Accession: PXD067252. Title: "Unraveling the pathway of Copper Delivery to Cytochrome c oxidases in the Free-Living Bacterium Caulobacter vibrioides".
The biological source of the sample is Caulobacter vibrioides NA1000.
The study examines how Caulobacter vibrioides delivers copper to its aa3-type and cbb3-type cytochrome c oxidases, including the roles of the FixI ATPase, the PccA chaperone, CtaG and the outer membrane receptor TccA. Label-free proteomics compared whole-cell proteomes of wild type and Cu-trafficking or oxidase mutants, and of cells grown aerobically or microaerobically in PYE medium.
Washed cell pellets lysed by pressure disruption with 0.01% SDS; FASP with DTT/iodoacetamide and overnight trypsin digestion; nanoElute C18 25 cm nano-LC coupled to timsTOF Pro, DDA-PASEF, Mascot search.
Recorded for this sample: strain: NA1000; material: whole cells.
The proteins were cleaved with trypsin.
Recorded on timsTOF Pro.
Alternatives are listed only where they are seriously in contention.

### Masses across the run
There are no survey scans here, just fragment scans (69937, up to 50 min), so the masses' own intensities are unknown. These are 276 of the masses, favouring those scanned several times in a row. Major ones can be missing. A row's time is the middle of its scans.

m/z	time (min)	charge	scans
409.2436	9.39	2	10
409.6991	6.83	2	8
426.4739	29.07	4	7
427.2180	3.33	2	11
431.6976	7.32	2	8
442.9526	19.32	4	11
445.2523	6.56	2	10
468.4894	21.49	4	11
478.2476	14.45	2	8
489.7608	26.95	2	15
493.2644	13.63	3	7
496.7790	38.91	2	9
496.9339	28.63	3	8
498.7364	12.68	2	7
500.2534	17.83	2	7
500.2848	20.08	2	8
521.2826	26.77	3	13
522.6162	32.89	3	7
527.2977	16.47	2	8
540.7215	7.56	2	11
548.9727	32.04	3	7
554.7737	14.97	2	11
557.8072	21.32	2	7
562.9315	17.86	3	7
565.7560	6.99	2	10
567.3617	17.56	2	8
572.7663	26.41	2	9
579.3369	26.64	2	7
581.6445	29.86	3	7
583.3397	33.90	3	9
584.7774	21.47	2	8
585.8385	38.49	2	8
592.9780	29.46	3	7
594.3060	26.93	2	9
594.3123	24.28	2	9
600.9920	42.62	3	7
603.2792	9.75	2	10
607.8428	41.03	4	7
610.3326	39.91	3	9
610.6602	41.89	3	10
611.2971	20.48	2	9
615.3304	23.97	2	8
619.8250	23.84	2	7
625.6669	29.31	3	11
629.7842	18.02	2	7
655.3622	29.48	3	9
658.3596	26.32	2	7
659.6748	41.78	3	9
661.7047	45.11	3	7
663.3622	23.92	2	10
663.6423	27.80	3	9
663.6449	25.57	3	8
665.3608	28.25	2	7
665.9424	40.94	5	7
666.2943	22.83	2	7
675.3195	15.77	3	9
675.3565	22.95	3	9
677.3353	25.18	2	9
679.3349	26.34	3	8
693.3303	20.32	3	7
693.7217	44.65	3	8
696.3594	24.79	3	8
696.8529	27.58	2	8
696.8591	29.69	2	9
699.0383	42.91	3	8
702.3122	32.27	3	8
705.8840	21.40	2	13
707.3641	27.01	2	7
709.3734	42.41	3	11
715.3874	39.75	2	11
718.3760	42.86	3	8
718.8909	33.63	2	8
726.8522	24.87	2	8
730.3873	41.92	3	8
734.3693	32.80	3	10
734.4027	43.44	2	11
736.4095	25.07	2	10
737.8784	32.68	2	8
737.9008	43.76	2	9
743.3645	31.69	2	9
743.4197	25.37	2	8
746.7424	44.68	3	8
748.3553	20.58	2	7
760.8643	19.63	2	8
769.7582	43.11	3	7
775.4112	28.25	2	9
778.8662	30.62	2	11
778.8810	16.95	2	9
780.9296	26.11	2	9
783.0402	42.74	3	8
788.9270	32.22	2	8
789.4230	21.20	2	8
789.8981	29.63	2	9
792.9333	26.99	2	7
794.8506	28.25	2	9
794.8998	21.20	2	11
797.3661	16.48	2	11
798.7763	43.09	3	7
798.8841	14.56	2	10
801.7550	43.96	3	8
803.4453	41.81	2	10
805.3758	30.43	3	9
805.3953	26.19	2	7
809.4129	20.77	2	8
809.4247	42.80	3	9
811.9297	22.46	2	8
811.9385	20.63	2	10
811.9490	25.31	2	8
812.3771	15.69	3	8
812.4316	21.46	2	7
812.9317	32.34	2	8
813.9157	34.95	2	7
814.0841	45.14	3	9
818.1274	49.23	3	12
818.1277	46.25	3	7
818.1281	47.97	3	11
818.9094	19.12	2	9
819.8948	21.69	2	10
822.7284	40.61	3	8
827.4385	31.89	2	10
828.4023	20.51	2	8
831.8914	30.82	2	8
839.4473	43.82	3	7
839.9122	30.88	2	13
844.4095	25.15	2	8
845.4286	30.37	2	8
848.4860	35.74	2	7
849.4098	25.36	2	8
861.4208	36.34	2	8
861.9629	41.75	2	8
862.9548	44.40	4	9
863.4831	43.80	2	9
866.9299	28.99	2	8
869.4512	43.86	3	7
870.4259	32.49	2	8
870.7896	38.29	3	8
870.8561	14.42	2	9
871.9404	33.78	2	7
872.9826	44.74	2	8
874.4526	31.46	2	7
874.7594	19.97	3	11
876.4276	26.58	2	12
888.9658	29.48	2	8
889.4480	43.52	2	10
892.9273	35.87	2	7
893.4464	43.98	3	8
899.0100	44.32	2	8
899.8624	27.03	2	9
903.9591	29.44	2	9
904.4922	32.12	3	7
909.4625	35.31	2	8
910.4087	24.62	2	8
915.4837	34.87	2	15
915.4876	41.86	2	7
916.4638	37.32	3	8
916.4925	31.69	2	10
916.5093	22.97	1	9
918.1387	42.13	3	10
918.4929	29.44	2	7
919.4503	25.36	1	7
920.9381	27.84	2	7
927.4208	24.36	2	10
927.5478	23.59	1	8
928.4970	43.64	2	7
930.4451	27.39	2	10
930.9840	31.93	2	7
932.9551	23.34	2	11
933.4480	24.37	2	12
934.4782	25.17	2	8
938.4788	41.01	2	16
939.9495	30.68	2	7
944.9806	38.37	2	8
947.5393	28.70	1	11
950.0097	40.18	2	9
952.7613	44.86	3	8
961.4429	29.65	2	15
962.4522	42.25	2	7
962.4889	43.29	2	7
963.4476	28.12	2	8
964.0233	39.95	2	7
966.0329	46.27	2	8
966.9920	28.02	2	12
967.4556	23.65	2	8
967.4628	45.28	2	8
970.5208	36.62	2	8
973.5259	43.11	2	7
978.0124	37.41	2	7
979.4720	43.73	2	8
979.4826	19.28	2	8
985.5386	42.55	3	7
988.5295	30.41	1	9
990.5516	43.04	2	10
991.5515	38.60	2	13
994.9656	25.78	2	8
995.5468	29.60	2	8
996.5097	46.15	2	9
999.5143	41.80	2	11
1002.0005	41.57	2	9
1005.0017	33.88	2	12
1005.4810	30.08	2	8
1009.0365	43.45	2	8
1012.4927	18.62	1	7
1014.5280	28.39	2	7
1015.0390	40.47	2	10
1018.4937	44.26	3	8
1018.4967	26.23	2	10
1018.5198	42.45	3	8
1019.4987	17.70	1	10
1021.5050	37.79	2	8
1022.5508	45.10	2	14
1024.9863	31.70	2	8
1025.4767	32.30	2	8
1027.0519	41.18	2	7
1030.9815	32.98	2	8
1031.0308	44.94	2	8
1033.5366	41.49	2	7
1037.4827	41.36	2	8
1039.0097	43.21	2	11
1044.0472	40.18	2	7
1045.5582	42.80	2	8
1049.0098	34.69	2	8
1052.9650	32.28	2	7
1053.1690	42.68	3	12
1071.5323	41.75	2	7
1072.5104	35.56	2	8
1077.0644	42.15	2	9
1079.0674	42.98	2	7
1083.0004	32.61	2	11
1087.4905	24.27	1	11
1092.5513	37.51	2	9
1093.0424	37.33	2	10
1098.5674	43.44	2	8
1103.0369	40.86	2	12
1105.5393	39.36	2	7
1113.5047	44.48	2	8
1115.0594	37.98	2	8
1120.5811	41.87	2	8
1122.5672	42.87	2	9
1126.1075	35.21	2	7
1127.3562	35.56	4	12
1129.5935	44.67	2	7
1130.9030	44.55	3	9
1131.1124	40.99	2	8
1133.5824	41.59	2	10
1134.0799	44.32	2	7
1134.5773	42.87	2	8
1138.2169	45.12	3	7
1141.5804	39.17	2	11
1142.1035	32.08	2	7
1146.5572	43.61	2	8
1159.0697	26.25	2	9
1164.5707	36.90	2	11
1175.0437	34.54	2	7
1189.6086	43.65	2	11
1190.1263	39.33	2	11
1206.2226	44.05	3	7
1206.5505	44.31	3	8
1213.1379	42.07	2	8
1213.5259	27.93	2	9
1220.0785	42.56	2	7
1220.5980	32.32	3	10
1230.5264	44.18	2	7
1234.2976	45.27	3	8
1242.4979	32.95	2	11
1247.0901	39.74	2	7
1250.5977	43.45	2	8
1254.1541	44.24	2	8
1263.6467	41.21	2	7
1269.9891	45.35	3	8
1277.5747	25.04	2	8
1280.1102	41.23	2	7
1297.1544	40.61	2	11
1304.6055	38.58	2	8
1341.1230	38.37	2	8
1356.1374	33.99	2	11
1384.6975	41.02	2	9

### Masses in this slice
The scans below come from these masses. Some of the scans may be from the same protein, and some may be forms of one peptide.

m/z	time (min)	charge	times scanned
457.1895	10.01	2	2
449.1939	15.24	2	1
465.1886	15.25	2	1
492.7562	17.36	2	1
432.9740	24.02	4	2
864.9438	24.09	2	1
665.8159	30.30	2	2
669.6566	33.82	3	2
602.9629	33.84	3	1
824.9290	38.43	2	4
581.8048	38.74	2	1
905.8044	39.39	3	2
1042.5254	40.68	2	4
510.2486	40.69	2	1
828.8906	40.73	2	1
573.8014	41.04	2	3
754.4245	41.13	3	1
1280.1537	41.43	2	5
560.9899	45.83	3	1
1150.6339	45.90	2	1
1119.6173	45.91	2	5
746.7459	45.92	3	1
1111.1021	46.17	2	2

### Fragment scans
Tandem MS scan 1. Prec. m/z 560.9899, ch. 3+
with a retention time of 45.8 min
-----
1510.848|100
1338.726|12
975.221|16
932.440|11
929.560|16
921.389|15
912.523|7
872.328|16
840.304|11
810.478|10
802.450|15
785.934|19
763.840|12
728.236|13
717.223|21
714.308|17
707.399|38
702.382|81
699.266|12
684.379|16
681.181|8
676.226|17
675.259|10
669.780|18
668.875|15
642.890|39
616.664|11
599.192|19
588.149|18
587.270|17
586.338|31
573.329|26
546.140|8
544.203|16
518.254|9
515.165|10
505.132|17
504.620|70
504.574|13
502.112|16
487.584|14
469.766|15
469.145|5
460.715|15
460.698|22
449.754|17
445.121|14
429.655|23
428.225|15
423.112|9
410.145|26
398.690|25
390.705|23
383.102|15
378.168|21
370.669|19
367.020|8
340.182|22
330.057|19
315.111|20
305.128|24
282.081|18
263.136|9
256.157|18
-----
Peaks accounted for:
573.329 y5
702.382 y6 +E
929.560 y8 +KV
586.338 y10^2 +LE
642.890 y11^2 +L
707.399 y12^2 +E
1510.848 y13 +P
684.379 y6-H2O
912.523 y8-NH3
Sequences that fit:
* GLPELLEKVEALVDR (high, 99%)

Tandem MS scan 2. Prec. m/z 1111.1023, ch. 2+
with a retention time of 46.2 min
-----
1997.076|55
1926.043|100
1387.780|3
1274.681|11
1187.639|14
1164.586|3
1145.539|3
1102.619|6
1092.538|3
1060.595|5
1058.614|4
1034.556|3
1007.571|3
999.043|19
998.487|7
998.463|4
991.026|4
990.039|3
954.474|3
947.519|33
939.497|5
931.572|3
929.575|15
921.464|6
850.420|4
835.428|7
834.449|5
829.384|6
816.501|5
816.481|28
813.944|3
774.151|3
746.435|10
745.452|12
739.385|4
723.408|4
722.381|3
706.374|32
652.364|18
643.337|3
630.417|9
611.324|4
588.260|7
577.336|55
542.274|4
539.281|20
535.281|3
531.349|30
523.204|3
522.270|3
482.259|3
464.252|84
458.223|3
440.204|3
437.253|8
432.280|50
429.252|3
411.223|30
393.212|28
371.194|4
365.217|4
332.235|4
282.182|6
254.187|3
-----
Peaks accounted for:
432.280 y4
531.349 y5 +V
630.417 y6 +V
745.452 y7 +D
816.481 y8 +A
929.575 y9 +L
1058.614 y10 +E
1187.639 y11 +E
1274.681 y12 +S
1387.780 y13 +L
1926.043 y18
1997.076 y19 +A
999.043 y19^2
393.212 b4
464.252 b5 +A
577.336 b6 +L
706.374 b7 +E
834.449 b8 +Q
947.519 b9 +L
1034.556 b10 +S
813.944 y15-H2O^2
990.039 y19-H2O^2
365.217 a4
282.182 int(IAP)
371.194 int(LEQ)
411.223 int(PALE)
458.223 int(EQLS)
539.281 int(PALEQ)
652.364 int(PALEQL)
Sequences that fit:
* [Gln->pyro-Glu]-QIAPALEQLSEELADVVTIAK (high, 99%)

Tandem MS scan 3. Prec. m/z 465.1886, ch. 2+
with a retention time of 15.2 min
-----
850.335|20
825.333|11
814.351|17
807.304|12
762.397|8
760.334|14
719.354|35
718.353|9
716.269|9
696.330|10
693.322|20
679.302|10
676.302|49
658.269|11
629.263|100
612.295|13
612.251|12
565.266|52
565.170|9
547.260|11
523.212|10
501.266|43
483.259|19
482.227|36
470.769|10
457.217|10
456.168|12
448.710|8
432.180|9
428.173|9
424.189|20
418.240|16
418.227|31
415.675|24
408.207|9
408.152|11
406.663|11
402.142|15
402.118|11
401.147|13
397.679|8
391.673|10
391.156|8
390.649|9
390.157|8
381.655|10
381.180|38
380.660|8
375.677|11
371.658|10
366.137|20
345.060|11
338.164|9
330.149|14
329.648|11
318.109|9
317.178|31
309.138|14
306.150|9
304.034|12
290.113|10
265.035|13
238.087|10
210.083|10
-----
Peaks accounted for:
381.180 y3 +SM[Oxidation]K
482.227 y4 +T
629.263 y5 +M[Oxidation]
814.351 y7 +GQ
418.227 y4-CH4SO
565.266 y5-CH4SO
693.322 y6-CH4SO
Sequences that fit:
* DGQM[Oxidation]TSM[Oxidation]K (high, 99%)

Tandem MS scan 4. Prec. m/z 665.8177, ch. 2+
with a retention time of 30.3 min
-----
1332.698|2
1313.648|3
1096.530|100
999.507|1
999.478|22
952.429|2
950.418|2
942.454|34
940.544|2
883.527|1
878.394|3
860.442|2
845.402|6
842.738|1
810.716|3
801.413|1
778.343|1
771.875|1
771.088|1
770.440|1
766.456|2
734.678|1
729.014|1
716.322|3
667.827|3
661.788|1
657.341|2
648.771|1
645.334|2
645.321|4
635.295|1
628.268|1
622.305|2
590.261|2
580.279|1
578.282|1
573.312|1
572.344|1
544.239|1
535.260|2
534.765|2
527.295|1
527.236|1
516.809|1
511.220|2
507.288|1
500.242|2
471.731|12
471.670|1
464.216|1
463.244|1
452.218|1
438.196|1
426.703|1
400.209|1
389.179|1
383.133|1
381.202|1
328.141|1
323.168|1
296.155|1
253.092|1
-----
Peaks accounted for:
645.321 y5
845.402 y7 +AE
942.454 y8 +P
471.731 y8^2
999.478 y9 +G
500.242 y9^2
1096.530 y10 +P
622.305 y11^2 +F
389.179 b4
950.418 b9
323.168 int(PGPA)
Sequences that fit:
* SFPGPAETYYAK (high, 99%)

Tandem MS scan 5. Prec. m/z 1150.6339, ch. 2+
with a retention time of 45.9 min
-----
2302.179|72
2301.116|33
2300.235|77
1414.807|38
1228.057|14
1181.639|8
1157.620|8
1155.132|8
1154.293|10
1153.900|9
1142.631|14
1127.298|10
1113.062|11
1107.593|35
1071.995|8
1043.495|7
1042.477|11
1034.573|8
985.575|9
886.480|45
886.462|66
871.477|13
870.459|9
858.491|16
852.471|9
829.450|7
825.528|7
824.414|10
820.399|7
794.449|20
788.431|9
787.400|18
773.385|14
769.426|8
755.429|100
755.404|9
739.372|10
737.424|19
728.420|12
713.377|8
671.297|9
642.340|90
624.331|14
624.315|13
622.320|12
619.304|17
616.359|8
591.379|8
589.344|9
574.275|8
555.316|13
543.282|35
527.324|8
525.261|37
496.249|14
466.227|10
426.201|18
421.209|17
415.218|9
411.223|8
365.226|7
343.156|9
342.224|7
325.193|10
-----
Peaks accounted for:
496.249 y4
824.414 y8
1107.593 y11 +GLL
1414.807 y14 +PPI
415.218 b4
543.282 b5 +Q
642.340 b6 +V
755.429 b7 +I
886.462 b8 +M
525.261 b5-H2O
624.331 b6-H2O
737.424 b7-H2O
Sequences that fit:
* SLVDQVIMPPIGLLTGGLDFSK (fairly high, 90%)

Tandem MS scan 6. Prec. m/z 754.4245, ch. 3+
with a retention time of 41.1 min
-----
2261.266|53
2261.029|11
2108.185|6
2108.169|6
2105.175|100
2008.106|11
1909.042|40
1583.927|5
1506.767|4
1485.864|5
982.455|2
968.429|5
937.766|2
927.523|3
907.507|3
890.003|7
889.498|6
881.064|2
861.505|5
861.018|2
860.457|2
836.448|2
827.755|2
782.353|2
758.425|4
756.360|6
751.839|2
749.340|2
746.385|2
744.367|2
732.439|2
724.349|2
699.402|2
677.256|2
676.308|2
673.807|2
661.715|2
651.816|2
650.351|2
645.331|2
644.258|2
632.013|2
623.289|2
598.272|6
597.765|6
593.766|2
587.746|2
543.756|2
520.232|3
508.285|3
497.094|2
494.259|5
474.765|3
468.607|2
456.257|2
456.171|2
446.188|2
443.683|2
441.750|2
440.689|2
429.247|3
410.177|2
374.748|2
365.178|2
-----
Peaks accounted for:
650.351 y6
1583.927 y15
889.498 y17^2 +GH
1909.042 y18 +M
2008.106 y19 +V
2105.175 y20 +P
927.523 b18^2
520.232 y5-NH3
2261.266 parent
890.003 y17^2 isotope
Sequences that fit:
* GVPVMGHVGLRPQAVLLEGGFK (fairly high, 90%)

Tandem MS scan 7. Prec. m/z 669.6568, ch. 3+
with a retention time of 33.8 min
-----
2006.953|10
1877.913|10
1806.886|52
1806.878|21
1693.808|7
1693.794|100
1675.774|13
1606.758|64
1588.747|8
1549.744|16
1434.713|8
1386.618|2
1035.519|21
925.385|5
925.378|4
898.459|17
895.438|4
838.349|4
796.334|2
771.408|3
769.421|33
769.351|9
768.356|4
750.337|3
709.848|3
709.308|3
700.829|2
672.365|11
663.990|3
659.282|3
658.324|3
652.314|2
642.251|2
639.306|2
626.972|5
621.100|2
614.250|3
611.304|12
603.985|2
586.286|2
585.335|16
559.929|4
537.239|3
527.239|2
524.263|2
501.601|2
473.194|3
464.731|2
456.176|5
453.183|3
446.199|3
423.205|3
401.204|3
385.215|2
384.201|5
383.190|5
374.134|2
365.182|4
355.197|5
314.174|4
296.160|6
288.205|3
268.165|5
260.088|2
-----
Peaks accounted for:
288.205 y2 +IR
585.335 y5 +PAE
672.365 y6 +S
769.421 y7 +P
385.215 y7^2
898.459 y8 +E
1035.519 y9 +H
611.304 y10^2 +W
1434.713 y12 +NV
1549.744 y13 +D
1606.758 y14 +G
1693.794 y15 +S
1806.878 y16 +L
1877.913 y17 +A
314.174 b3 +EAL
401.204 b4 +S
1588.747 y14-H2O
1675.774 y15-H2O
895.438 y16-NH3^2
296.160 b3-H2O
383.190 b4-H2O
768.356 b8-H2O
663.990 parent-NH3^3
2006.953 parent
260.088 int(SGD)
374.134 int(SGDN)
Sequences that fit:
* EALSGDNVWHEPSPAEIR (high, 99%)

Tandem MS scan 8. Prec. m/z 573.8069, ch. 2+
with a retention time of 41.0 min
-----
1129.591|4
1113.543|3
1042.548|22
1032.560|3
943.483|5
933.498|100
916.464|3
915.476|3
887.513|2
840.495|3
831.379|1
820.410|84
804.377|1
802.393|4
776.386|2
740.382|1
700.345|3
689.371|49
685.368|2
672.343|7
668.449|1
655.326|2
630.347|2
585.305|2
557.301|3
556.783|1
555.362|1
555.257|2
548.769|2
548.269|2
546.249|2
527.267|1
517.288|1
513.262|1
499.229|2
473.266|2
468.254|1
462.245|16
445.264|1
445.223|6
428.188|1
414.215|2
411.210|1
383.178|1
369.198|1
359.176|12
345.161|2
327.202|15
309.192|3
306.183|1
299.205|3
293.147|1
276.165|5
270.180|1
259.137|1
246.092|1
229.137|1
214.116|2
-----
Peaks accounted for:
276.165 y2 +TR
462.245 y3 +W
689.371 y5 +NL
820.410 y6 +M
933.498 y7 +L
1032.560 y8 +V
214.116 b2 +NV
327.202 b3 +L
685.368 b6 +MNL
259.137 y2-NH3
445.223 y3-NH3
672.343 y5-NH3
802.393 y6-H2O
915.476 y7-H2O
916.464 y7-NH3
309.192 b3-H2O
555.257 b5-NH3
299.205 a3
246.092 int(MN)
359.176 int(LMN)
414.215 int(NLW)
Sequences that fit:
* NVLMNLWTR (high, 99%)

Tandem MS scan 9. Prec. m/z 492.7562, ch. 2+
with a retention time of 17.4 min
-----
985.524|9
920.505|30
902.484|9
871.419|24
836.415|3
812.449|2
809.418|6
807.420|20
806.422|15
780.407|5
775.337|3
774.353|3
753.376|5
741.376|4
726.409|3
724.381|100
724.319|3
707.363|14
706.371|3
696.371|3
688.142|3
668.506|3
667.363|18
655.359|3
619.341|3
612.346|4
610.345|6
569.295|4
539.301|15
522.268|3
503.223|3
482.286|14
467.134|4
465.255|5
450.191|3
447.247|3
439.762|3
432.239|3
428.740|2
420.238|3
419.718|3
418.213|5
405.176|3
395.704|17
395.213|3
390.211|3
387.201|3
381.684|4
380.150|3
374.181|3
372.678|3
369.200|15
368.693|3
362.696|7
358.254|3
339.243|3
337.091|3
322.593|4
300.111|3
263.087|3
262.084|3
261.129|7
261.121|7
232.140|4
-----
Peaks accounted for:
232.140 y2 +GR
369.200 y3 +H
482.286 y4 +L
539.301 y5 +G
610.345 y6 +A
667.363 y7 +G
724.381 y8 +G
362.696 y8^2
871.419 y9 +M[Oxidation]
261.129 b2 +IM[Oxidation]
503.223 b6
753.376 b8 +LH
465.255 y4-NH3
707.363 y8-NH3
807.420 y9-CH4SO
262.084 int(M[Oxidation]GG)
Sequences that fit:
* IM[Oxidation]GGAGLHGR (high, 99%)

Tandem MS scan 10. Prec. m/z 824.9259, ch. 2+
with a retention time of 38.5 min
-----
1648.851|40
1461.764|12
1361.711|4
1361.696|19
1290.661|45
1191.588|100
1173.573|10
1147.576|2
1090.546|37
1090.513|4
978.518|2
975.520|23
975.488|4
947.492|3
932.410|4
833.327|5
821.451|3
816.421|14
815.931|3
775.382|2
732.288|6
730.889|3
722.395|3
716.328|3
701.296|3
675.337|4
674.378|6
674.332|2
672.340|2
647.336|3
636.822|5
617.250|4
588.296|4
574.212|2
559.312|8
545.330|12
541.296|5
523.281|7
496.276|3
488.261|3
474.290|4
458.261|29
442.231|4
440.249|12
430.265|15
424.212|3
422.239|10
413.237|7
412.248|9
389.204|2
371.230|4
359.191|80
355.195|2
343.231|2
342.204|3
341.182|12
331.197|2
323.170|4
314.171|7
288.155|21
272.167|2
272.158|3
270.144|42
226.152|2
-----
Peaks accounted for:
474.290 y4
545.330 y5 +A
674.378 y6 +E
821.451 y7 +F
975.520 y9 +AT[Dehydrated]
488.261 y9^2
1090.546 y10 +D
1191.588 y11 +T
1290.661 y12 +V
1361.696 y13 +A
730.889 y14^2 +V
288.155 b3 +STV
359.191 b4 +A
458.261 b5 +V
559.312 b6 +T
674.332 b7 +D
975.488 b10 +AT[Dehydrated]F
1173.573 y11-H2O
636.822 y12-H2O^2
672.340 y13-H2O^2
270.144 b3-H2O
341.182 b4-H2O
440.249 b5-H2O
541.296 b6-H2O
331.197 a4
430.265 a5
815.931 parent-H2O^2
816.421 parent-NH3^2
1648.851 parent
272.158 int(TVA)
371.230 int(TVAV)
Sequences that fit:
* STVAVTDAT[Dehydrated]FEADVLK (fairly high, 90%)

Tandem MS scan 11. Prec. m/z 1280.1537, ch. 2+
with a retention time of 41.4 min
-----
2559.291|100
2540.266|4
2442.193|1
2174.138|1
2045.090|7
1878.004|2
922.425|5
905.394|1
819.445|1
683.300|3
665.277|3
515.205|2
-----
Peaks accounted for:
819.445 y15^2
2045.090 y20
2174.138 y21 +E
515.205 b5
683.300 b7 +PA
922.425 b10 +PAA
905.394 b10-NH3
2559.291 parent
Sequences that fit:
* QDAAEPAPAAPPAPTAEETLLTEIR (low, 60%)

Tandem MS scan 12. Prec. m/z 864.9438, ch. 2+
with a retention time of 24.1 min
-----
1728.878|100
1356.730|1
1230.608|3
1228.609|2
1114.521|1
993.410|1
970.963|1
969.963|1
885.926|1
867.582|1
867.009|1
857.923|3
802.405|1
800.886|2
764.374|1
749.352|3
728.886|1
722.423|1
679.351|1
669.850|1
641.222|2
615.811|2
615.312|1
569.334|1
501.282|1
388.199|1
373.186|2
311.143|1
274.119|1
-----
Peaks accounted for:
749.352 y7
1228.609 y11
274.119 b2 +LC[Carbamidomethyl]
373.186 b3 +V
501.282 b4 +K
1114.521 y10-NH3
669.850 y12-H2O^2
Sequences that fit:
* LC[Carbamidomethyl]VKPPERPDTMTGK (fairly high, 90%)

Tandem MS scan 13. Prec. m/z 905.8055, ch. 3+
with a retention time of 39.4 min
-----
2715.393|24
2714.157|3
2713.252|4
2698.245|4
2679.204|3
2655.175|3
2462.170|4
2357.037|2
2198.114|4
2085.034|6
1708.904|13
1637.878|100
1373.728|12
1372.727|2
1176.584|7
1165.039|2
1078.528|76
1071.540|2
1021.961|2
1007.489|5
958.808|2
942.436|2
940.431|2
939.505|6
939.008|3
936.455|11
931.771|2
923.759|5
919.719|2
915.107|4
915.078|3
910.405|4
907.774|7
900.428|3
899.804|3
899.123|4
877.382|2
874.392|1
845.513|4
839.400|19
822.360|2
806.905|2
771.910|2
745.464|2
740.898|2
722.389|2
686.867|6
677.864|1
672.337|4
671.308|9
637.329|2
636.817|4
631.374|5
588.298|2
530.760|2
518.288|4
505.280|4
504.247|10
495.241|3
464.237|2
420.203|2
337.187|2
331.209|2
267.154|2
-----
Peaks accounted for:
518.288 y4
631.374 y5 +L
845.513 y7 +TL
1372.727 y12
686.867 y12^2
722.389 y13^2 +A
1637.878 y15 +PP
1708.904 y16 +A
939.008 y18^2 +PA
671.308 b6
839.400 b8 +PA
420.203 b8^2
936.455 b9 +P
1007.489 b10 +A
504.247 b10^2
1078.528 b11 +A
588.298 b12^2 +P
636.817 b13^2 +P
672.337 b14^2 +A
806.905 b17^2 +PTA
2085.034 b21
2198.114 b22 +L
677.864 y12-H2O^2
267.154 b2-H2O
822.360 b8-NH3
495.241 b10-H2O^2
530.760 b11-H2O^2
899.804 parent-H2O^3
2715.393 parent
337.187 int(PAPA)
505.280 int(PAPAAP)
939.505 y18^2 isotope
Sequences that fit:
* RQDAAEPAPAAPPAPTAEETLLTEIR (fairly high, 90%)

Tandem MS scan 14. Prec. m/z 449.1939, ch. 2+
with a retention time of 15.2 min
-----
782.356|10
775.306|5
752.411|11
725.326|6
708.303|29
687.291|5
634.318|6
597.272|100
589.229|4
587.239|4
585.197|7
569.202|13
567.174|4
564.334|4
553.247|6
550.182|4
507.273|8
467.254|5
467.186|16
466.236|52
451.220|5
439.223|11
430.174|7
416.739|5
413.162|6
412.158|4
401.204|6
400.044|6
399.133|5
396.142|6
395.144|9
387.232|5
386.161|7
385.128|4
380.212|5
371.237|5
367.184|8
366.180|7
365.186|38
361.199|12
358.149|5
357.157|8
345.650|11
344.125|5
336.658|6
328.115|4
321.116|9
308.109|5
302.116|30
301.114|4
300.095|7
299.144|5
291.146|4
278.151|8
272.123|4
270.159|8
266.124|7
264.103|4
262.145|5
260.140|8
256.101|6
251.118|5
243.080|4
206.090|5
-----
Peaks accounted for:
278.151 y2 +MK
365.186 y3 +S
466.236 y4 +T
597.272 y5 +M
299.144 y5^2
725.326 y6 +Q
782.356 y7 +G
301.114 b3 +DGQ
708.303 y6-NH3
Sequences that fit:
* DGQMTSMK (high, 99%)

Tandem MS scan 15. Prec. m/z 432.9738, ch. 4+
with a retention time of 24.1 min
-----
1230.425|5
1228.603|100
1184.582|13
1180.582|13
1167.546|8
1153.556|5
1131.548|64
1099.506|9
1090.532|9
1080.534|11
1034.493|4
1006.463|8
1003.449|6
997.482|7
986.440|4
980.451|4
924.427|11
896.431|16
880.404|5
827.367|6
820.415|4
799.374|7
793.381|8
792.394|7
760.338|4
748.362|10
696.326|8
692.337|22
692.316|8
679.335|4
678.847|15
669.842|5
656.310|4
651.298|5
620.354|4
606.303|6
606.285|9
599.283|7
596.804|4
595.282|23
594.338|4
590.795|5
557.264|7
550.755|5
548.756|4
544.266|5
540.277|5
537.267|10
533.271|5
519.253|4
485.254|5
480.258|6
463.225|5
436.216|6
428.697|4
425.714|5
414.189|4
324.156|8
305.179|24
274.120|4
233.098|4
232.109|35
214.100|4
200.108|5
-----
Peaks accounted for:
305.179 y3 +TGK
436.216 y4 +M
537.267 y5 +T
1034.493 y9
1131.548 y10 +P
1228.603 y11 +P
678.847 y12^2 +K
274.120 b2 +LC[Carbamidomethyl]
596.804 b10^2
519.253 y5-H2O
557.264 y10-H2O^2
606.285 y11-NH3^2
669.842 y12-H2O^2
324.156 int(PPE)
485.254 int(C[Carbamidomethyl]VKP)
595.282 int(PERPD)
692.337 int(PPERPD)
696.326 int(PERPDT)
Sequences that fit:
* LC[Carbamidomethyl]VKPPERPDTMTGK (high, 99%)

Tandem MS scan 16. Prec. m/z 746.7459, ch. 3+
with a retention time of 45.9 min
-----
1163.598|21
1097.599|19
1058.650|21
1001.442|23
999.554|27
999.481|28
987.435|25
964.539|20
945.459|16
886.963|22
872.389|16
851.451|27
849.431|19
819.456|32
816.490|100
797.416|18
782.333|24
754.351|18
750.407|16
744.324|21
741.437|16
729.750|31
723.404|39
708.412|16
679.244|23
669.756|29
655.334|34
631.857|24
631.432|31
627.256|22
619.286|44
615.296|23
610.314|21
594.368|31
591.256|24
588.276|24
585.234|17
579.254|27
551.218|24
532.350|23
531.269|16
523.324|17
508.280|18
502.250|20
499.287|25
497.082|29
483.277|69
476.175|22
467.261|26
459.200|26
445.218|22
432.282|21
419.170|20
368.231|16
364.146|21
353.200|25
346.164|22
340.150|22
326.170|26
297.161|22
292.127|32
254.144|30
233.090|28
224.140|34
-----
Relative to scan 2, this peptide measures about 17.03 Da heavier. The peaks in common include scan 2's y4 and y8. Shifted by that mass: that scan's b6 to 594.368, b7 to 723.404, b9 to 964.539.
Peaks accounted for:
432.282 y4
816.490 y8
594.368 b6
723.404 b7 +E
851.451 b8 +Q
964.539 b9 +L
224.140 b2-H2O
1163.598 b11-NH3
Sequences that fit:
* QIAPALEQLSEELADVVTIAK (fairly high, 90%)

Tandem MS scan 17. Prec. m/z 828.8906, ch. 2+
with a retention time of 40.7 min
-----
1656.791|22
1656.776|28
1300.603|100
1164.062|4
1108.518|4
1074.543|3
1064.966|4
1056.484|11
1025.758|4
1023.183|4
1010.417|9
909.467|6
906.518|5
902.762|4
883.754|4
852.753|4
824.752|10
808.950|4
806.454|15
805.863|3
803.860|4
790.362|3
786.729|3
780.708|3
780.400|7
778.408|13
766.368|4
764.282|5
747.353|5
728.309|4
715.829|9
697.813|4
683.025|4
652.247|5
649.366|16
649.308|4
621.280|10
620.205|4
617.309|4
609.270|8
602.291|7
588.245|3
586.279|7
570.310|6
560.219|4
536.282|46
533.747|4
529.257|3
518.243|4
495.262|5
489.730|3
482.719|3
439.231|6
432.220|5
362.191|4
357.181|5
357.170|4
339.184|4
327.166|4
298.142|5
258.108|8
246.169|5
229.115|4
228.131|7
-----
Peaks accounted for:
439.231 y3 +TYR
536.282 y4 +P
649.366 y5 +L
778.408 y6 +E
1056.484 y8 +M[Oxidation]M
1300.603 y10 +PF
228.131 b3 +GAV
357.181 b4 +E
1656.776 parent
652.247 int(PFM[Oxidation]ME)
Sequences that fit:
* GAVEPFM[Oxidation]MELPTYR (low, 55%)
* GAVEPFMM[Oxidation]ELPTYR (low, 45%)
The site of the modification is ambiguous.

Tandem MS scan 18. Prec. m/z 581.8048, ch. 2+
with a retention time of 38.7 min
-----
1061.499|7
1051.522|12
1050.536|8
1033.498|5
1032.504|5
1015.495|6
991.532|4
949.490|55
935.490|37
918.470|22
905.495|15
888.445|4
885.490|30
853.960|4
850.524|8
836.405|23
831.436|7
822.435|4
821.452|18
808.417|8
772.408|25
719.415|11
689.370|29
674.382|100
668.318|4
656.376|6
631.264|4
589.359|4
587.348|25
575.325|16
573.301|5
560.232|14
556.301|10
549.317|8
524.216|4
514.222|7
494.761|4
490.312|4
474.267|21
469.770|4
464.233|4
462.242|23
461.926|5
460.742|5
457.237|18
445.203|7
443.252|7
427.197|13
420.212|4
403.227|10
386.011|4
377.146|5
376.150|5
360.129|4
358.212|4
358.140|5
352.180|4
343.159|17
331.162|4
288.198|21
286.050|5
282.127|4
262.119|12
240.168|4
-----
Relative to scan 8, the neutral mass is about 16.00 Da heavier. Recurring here: scan 8's y3 and y5. Shifted by that mass: that scan's y6 to 836.405, y7 to 949.490.
Peaks accounted for:
462.242 y3 +WTR
575.325 y4 +L
689.370 y5 +N
836.405 y6 +M[Oxidation]
949.490 y7 +L
772.408 y6-CH4SO
885.490 y7-CH4SO
Sequences that fit:
* NVLM[Oxidation]NLWTR (high, 99%)

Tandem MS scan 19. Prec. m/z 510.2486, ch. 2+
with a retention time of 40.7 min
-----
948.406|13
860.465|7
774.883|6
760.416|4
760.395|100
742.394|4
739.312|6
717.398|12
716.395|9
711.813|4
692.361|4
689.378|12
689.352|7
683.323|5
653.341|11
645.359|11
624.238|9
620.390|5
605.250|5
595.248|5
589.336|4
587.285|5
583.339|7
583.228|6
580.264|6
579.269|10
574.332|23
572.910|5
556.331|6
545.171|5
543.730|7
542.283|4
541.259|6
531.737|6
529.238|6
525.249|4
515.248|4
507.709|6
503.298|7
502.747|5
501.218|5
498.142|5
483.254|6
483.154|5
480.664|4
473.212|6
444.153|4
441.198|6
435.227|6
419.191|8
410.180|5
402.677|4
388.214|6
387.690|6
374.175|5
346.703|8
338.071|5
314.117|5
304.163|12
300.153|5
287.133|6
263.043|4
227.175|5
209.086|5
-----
Peaks accounted for:
503.298 y4
574.332 y5 +A
689.352 y6 +D
760.395 y7 +A
556.331 y5-H2O
742.394 y7-H2O
287.133 int(ATN)
Sequences that fit:
* C[Carbamidomethyl]VADATNLR (high, 98%)

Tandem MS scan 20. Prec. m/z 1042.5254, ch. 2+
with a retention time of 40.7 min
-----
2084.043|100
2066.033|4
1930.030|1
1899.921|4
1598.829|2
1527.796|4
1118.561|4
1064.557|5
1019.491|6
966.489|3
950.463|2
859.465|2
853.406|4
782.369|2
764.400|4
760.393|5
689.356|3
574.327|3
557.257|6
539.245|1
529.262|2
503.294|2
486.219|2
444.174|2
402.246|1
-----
Relative to scan 19, this peptide measures about 1064.55 Da heavier. Recurring here: that scan's y4, y5, y6 and y7.
Peaks accounted for:
402.246 y3 +NLR
503.294 y4 +T
574.327 y5 +A
689.356 y6 +D
760.393 y7 +A
859.465 y8 +V
1019.491 y9 +C[Carbamidomethyl]
1118.561 y10 +V
1527.796 y14
764.400 y14^2
1598.829 y15 +A
1899.921 y18 +GED
950.463 y18^2
486.219 b5
557.257 b6 +A
782.369 b8 +PQ
853.406 b9 +A
966.489 b10 +L
539.245 b6-H2O
529.262 a6
2084.043 parent
Sequences that fit:
* LAGEDAPQALVC[Carbamidomethyl]VADATNLR (high, 99%)

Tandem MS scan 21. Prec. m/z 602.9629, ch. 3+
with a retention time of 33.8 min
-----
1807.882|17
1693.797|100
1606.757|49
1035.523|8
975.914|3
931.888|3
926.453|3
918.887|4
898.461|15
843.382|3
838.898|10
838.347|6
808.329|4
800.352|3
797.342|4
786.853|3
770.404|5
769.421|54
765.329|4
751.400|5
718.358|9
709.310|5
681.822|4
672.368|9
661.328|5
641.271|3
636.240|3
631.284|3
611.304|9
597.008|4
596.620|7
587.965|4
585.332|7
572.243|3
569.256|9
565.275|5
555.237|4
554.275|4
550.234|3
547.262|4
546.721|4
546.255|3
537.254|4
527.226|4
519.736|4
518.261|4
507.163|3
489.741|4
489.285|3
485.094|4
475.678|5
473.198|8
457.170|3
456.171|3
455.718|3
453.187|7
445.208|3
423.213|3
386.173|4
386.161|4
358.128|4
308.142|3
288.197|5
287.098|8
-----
Against scan 7, the neutral mass is about 200.08 Da lighter. Recurring here: scan 7's y5, y6, y7, y8, y9, y10^2, y14 and y15.
Peaks accounted for:
585.332 y5
672.368 y6 +S
769.421 y7 +P
898.461 y8 +E
1035.523 y9 +H
518.261 y9^2
611.304 y10^2 +W
1606.757 y14
1693.797 y15 +S
519.736 b9^2
751.400 y7-H2O
569.256 b6-NH3
287.098 int(GDN)
423.213 int(VWH)
453.187 int(WHE)
537.254 int(NVWH)
Sequences that fit:
* LSGDNVWHEPSPAEIR (high, 99%)

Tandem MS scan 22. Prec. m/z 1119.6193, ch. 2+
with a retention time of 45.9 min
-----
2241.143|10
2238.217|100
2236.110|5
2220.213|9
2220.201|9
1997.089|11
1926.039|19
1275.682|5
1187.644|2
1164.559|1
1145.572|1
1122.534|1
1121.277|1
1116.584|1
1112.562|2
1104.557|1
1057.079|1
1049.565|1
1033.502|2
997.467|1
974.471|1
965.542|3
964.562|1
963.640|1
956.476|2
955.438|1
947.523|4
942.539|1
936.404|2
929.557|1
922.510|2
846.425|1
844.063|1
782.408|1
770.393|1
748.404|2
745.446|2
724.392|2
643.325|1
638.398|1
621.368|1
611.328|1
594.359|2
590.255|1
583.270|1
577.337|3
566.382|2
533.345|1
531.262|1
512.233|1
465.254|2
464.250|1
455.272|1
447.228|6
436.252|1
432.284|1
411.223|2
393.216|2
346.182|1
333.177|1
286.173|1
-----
Compared with scan 2, this peptide measures about 17.03 Da heavier. The peaks in common include scan 2's y4, y7, y9, y11, y18 and y19. Shifted by that mass: scan 2's b6 to 594.359, b9 to 964.562.
Peaks accounted for:
432.284 y4
745.446 y7 +DVV
929.557 y9 +LA
1187.644 y11 +EE
1926.039 y18
1997.089 y19 +A
594.359 b6
964.562 b9 +EQL
393.216 b4-NH3
464.250 b5-NH3
577.337 b6-NH3
947.523 b9-NH3
2238.217 parent
Sequences that fit:
* QIAPALEQLSEELADVVTIAK (fairly high, 90%)

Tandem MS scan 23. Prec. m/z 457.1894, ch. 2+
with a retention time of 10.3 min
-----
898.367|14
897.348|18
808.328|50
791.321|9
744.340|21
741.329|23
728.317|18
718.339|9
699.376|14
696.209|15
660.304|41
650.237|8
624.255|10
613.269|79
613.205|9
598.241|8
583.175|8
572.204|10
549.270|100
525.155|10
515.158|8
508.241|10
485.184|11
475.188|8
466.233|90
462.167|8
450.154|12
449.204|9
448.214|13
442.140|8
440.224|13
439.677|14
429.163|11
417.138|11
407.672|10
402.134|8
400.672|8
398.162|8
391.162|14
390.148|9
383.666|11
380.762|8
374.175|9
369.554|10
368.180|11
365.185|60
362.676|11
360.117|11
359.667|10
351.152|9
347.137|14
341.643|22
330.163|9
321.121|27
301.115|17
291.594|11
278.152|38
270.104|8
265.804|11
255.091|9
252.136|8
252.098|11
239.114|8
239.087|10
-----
Against scan 3, the neutral mass is about 16.00 Da lighter. Shifted by that mass: scan 3's y3 to 365.185, y4 to 466.233, y5 to 613.269.
Peaks accounted for:
278.152 y2 +MK
365.185 y3 +S
466.233 y4 +T
613.269 y5 +M[Oxidation]
741.329 y6 +Q
301.115 b3 +DGQ
449.204 y4-NH3
549.270 y5-CH4SO
391.162 y7-NH3^2
Sequences that fit:
* DGQM[Oxidation]TSMK (high, 99%)

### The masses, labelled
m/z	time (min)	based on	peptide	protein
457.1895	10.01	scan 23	DGQM[Oxidation]TSMK	Thioredoxin (A0A0H3CDN9)
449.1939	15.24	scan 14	DGQMTSMK	Thioredoxin (A0A0H3CDN9)
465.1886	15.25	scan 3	DGQM[Oxidation]TSM[Oxidation]K	Thioredoxin (A0A0H3CDN9)
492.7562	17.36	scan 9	IM[Oxidation]GGAGLHGR	Ferrous iron transport protein B (A0A0H3C5G5)
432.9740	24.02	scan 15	LC[Carbamidomethyl]VKPPERPDTMTGK	Ferrous iron transport protein B (A0A0H3C5G5)
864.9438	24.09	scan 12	LC[Carbamidomethyl]VKPPERPDTMTGK	Ferrous iron transport protein B (A0A0H3C5G5)
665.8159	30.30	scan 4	SFPGPAETYYAK	panB
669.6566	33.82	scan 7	EALSGDNVWHEPSPAEIR	Ferrous iron transport protein B (A0A0H3C5G5)
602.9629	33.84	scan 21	LSGDNVWHEPSPAEIR	Ferrous iron transport protein B (A0A0H3C5G5)
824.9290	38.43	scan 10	STVAVTDAT[Dehydrated]FEADVLK	Thioredoxin (A0A0H3CDN9)
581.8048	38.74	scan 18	NVLM[Oxidation]NLWTR	Ferrous iron transport protein B (A0A0H3C5G5)
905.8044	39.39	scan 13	RQDAAEPAPAAPPAPTAEETLLTEIR	mscL
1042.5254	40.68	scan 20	LAGEDAPQALVC[Carbamidomethyl]VADATNLR	Ferrous iron transport protein B (A0A0H3C5G5)
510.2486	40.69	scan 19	C[Carbamidomethyl]VADATNLR	Ferrous iron transport protein B (A0A0H3C5G5)
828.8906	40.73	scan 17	GAVEPFM[Oxidation]MELPTYR (site uncertain)	Ferrous iron transport protein B (A0A0H3C5G5)
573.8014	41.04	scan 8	NVLMNLWTR	Ferrous iron transport protein B (A0A0H3C5G5)
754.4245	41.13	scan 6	GVPVMGHVGLRPQAVLLEGGFK	panB
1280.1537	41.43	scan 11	QDAAEPAPAAPPAPTAEETLLTEIR (uncertain)	mscL, if the peptide is right
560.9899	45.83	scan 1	GLPELLEKVEALVDR	Ferrous iron transport protein B (A0A0H3C5G5)
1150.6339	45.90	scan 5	SLVDQVIMPPIGLLTGGLDFSK	mscL
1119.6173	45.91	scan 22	QIAPALEQLSEELADVVTIAK	Thioredoxin (A0A0H3CDN9)
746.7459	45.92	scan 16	QIAPALEQLSEELADVVTIAK	Thioredoxin (A0A0H3CDN9)
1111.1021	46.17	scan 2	[Gln->pyro-Glu]-QIAPALEQLSEELADVVTIAK	Thioredoxin (A0A0H3CDN9)

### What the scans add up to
- Scans 1, 7, 8, 9, 12, 15, 17, 18, 19, 20 and 21: 9 peptides of Ferrous iron transport protein B (CCNA_00749, A0A0H3C5G5). These scans cover residues 94-113, 169-201, 213-227, 332-341, 437-450 and 456-464 of its 631 residues.
- Scans 2, 3, 10, 14, 16, 22 and 23: 3 peptides of Thioredoxin (CCNA_03653, A0A0H3CDN9). These scans cover residues 2-17, 36-56 and 82-89 of its 110 residues.
- Scans 4 and 6: 2 peptides of 3-methyl-2-oxobutanoate hydroxymethyltransferase (panB, B8GVL8). These scans cover residues 138-159 and 262-273 of its 275 residues.
- Scans 5 and 13: 2 peptides of Large-conductance mechanosensitive channel (mscL, B8H6A4). These scans cover residues 35-56 and 107-132 of its 139 residues. Scan 11 may belong here too.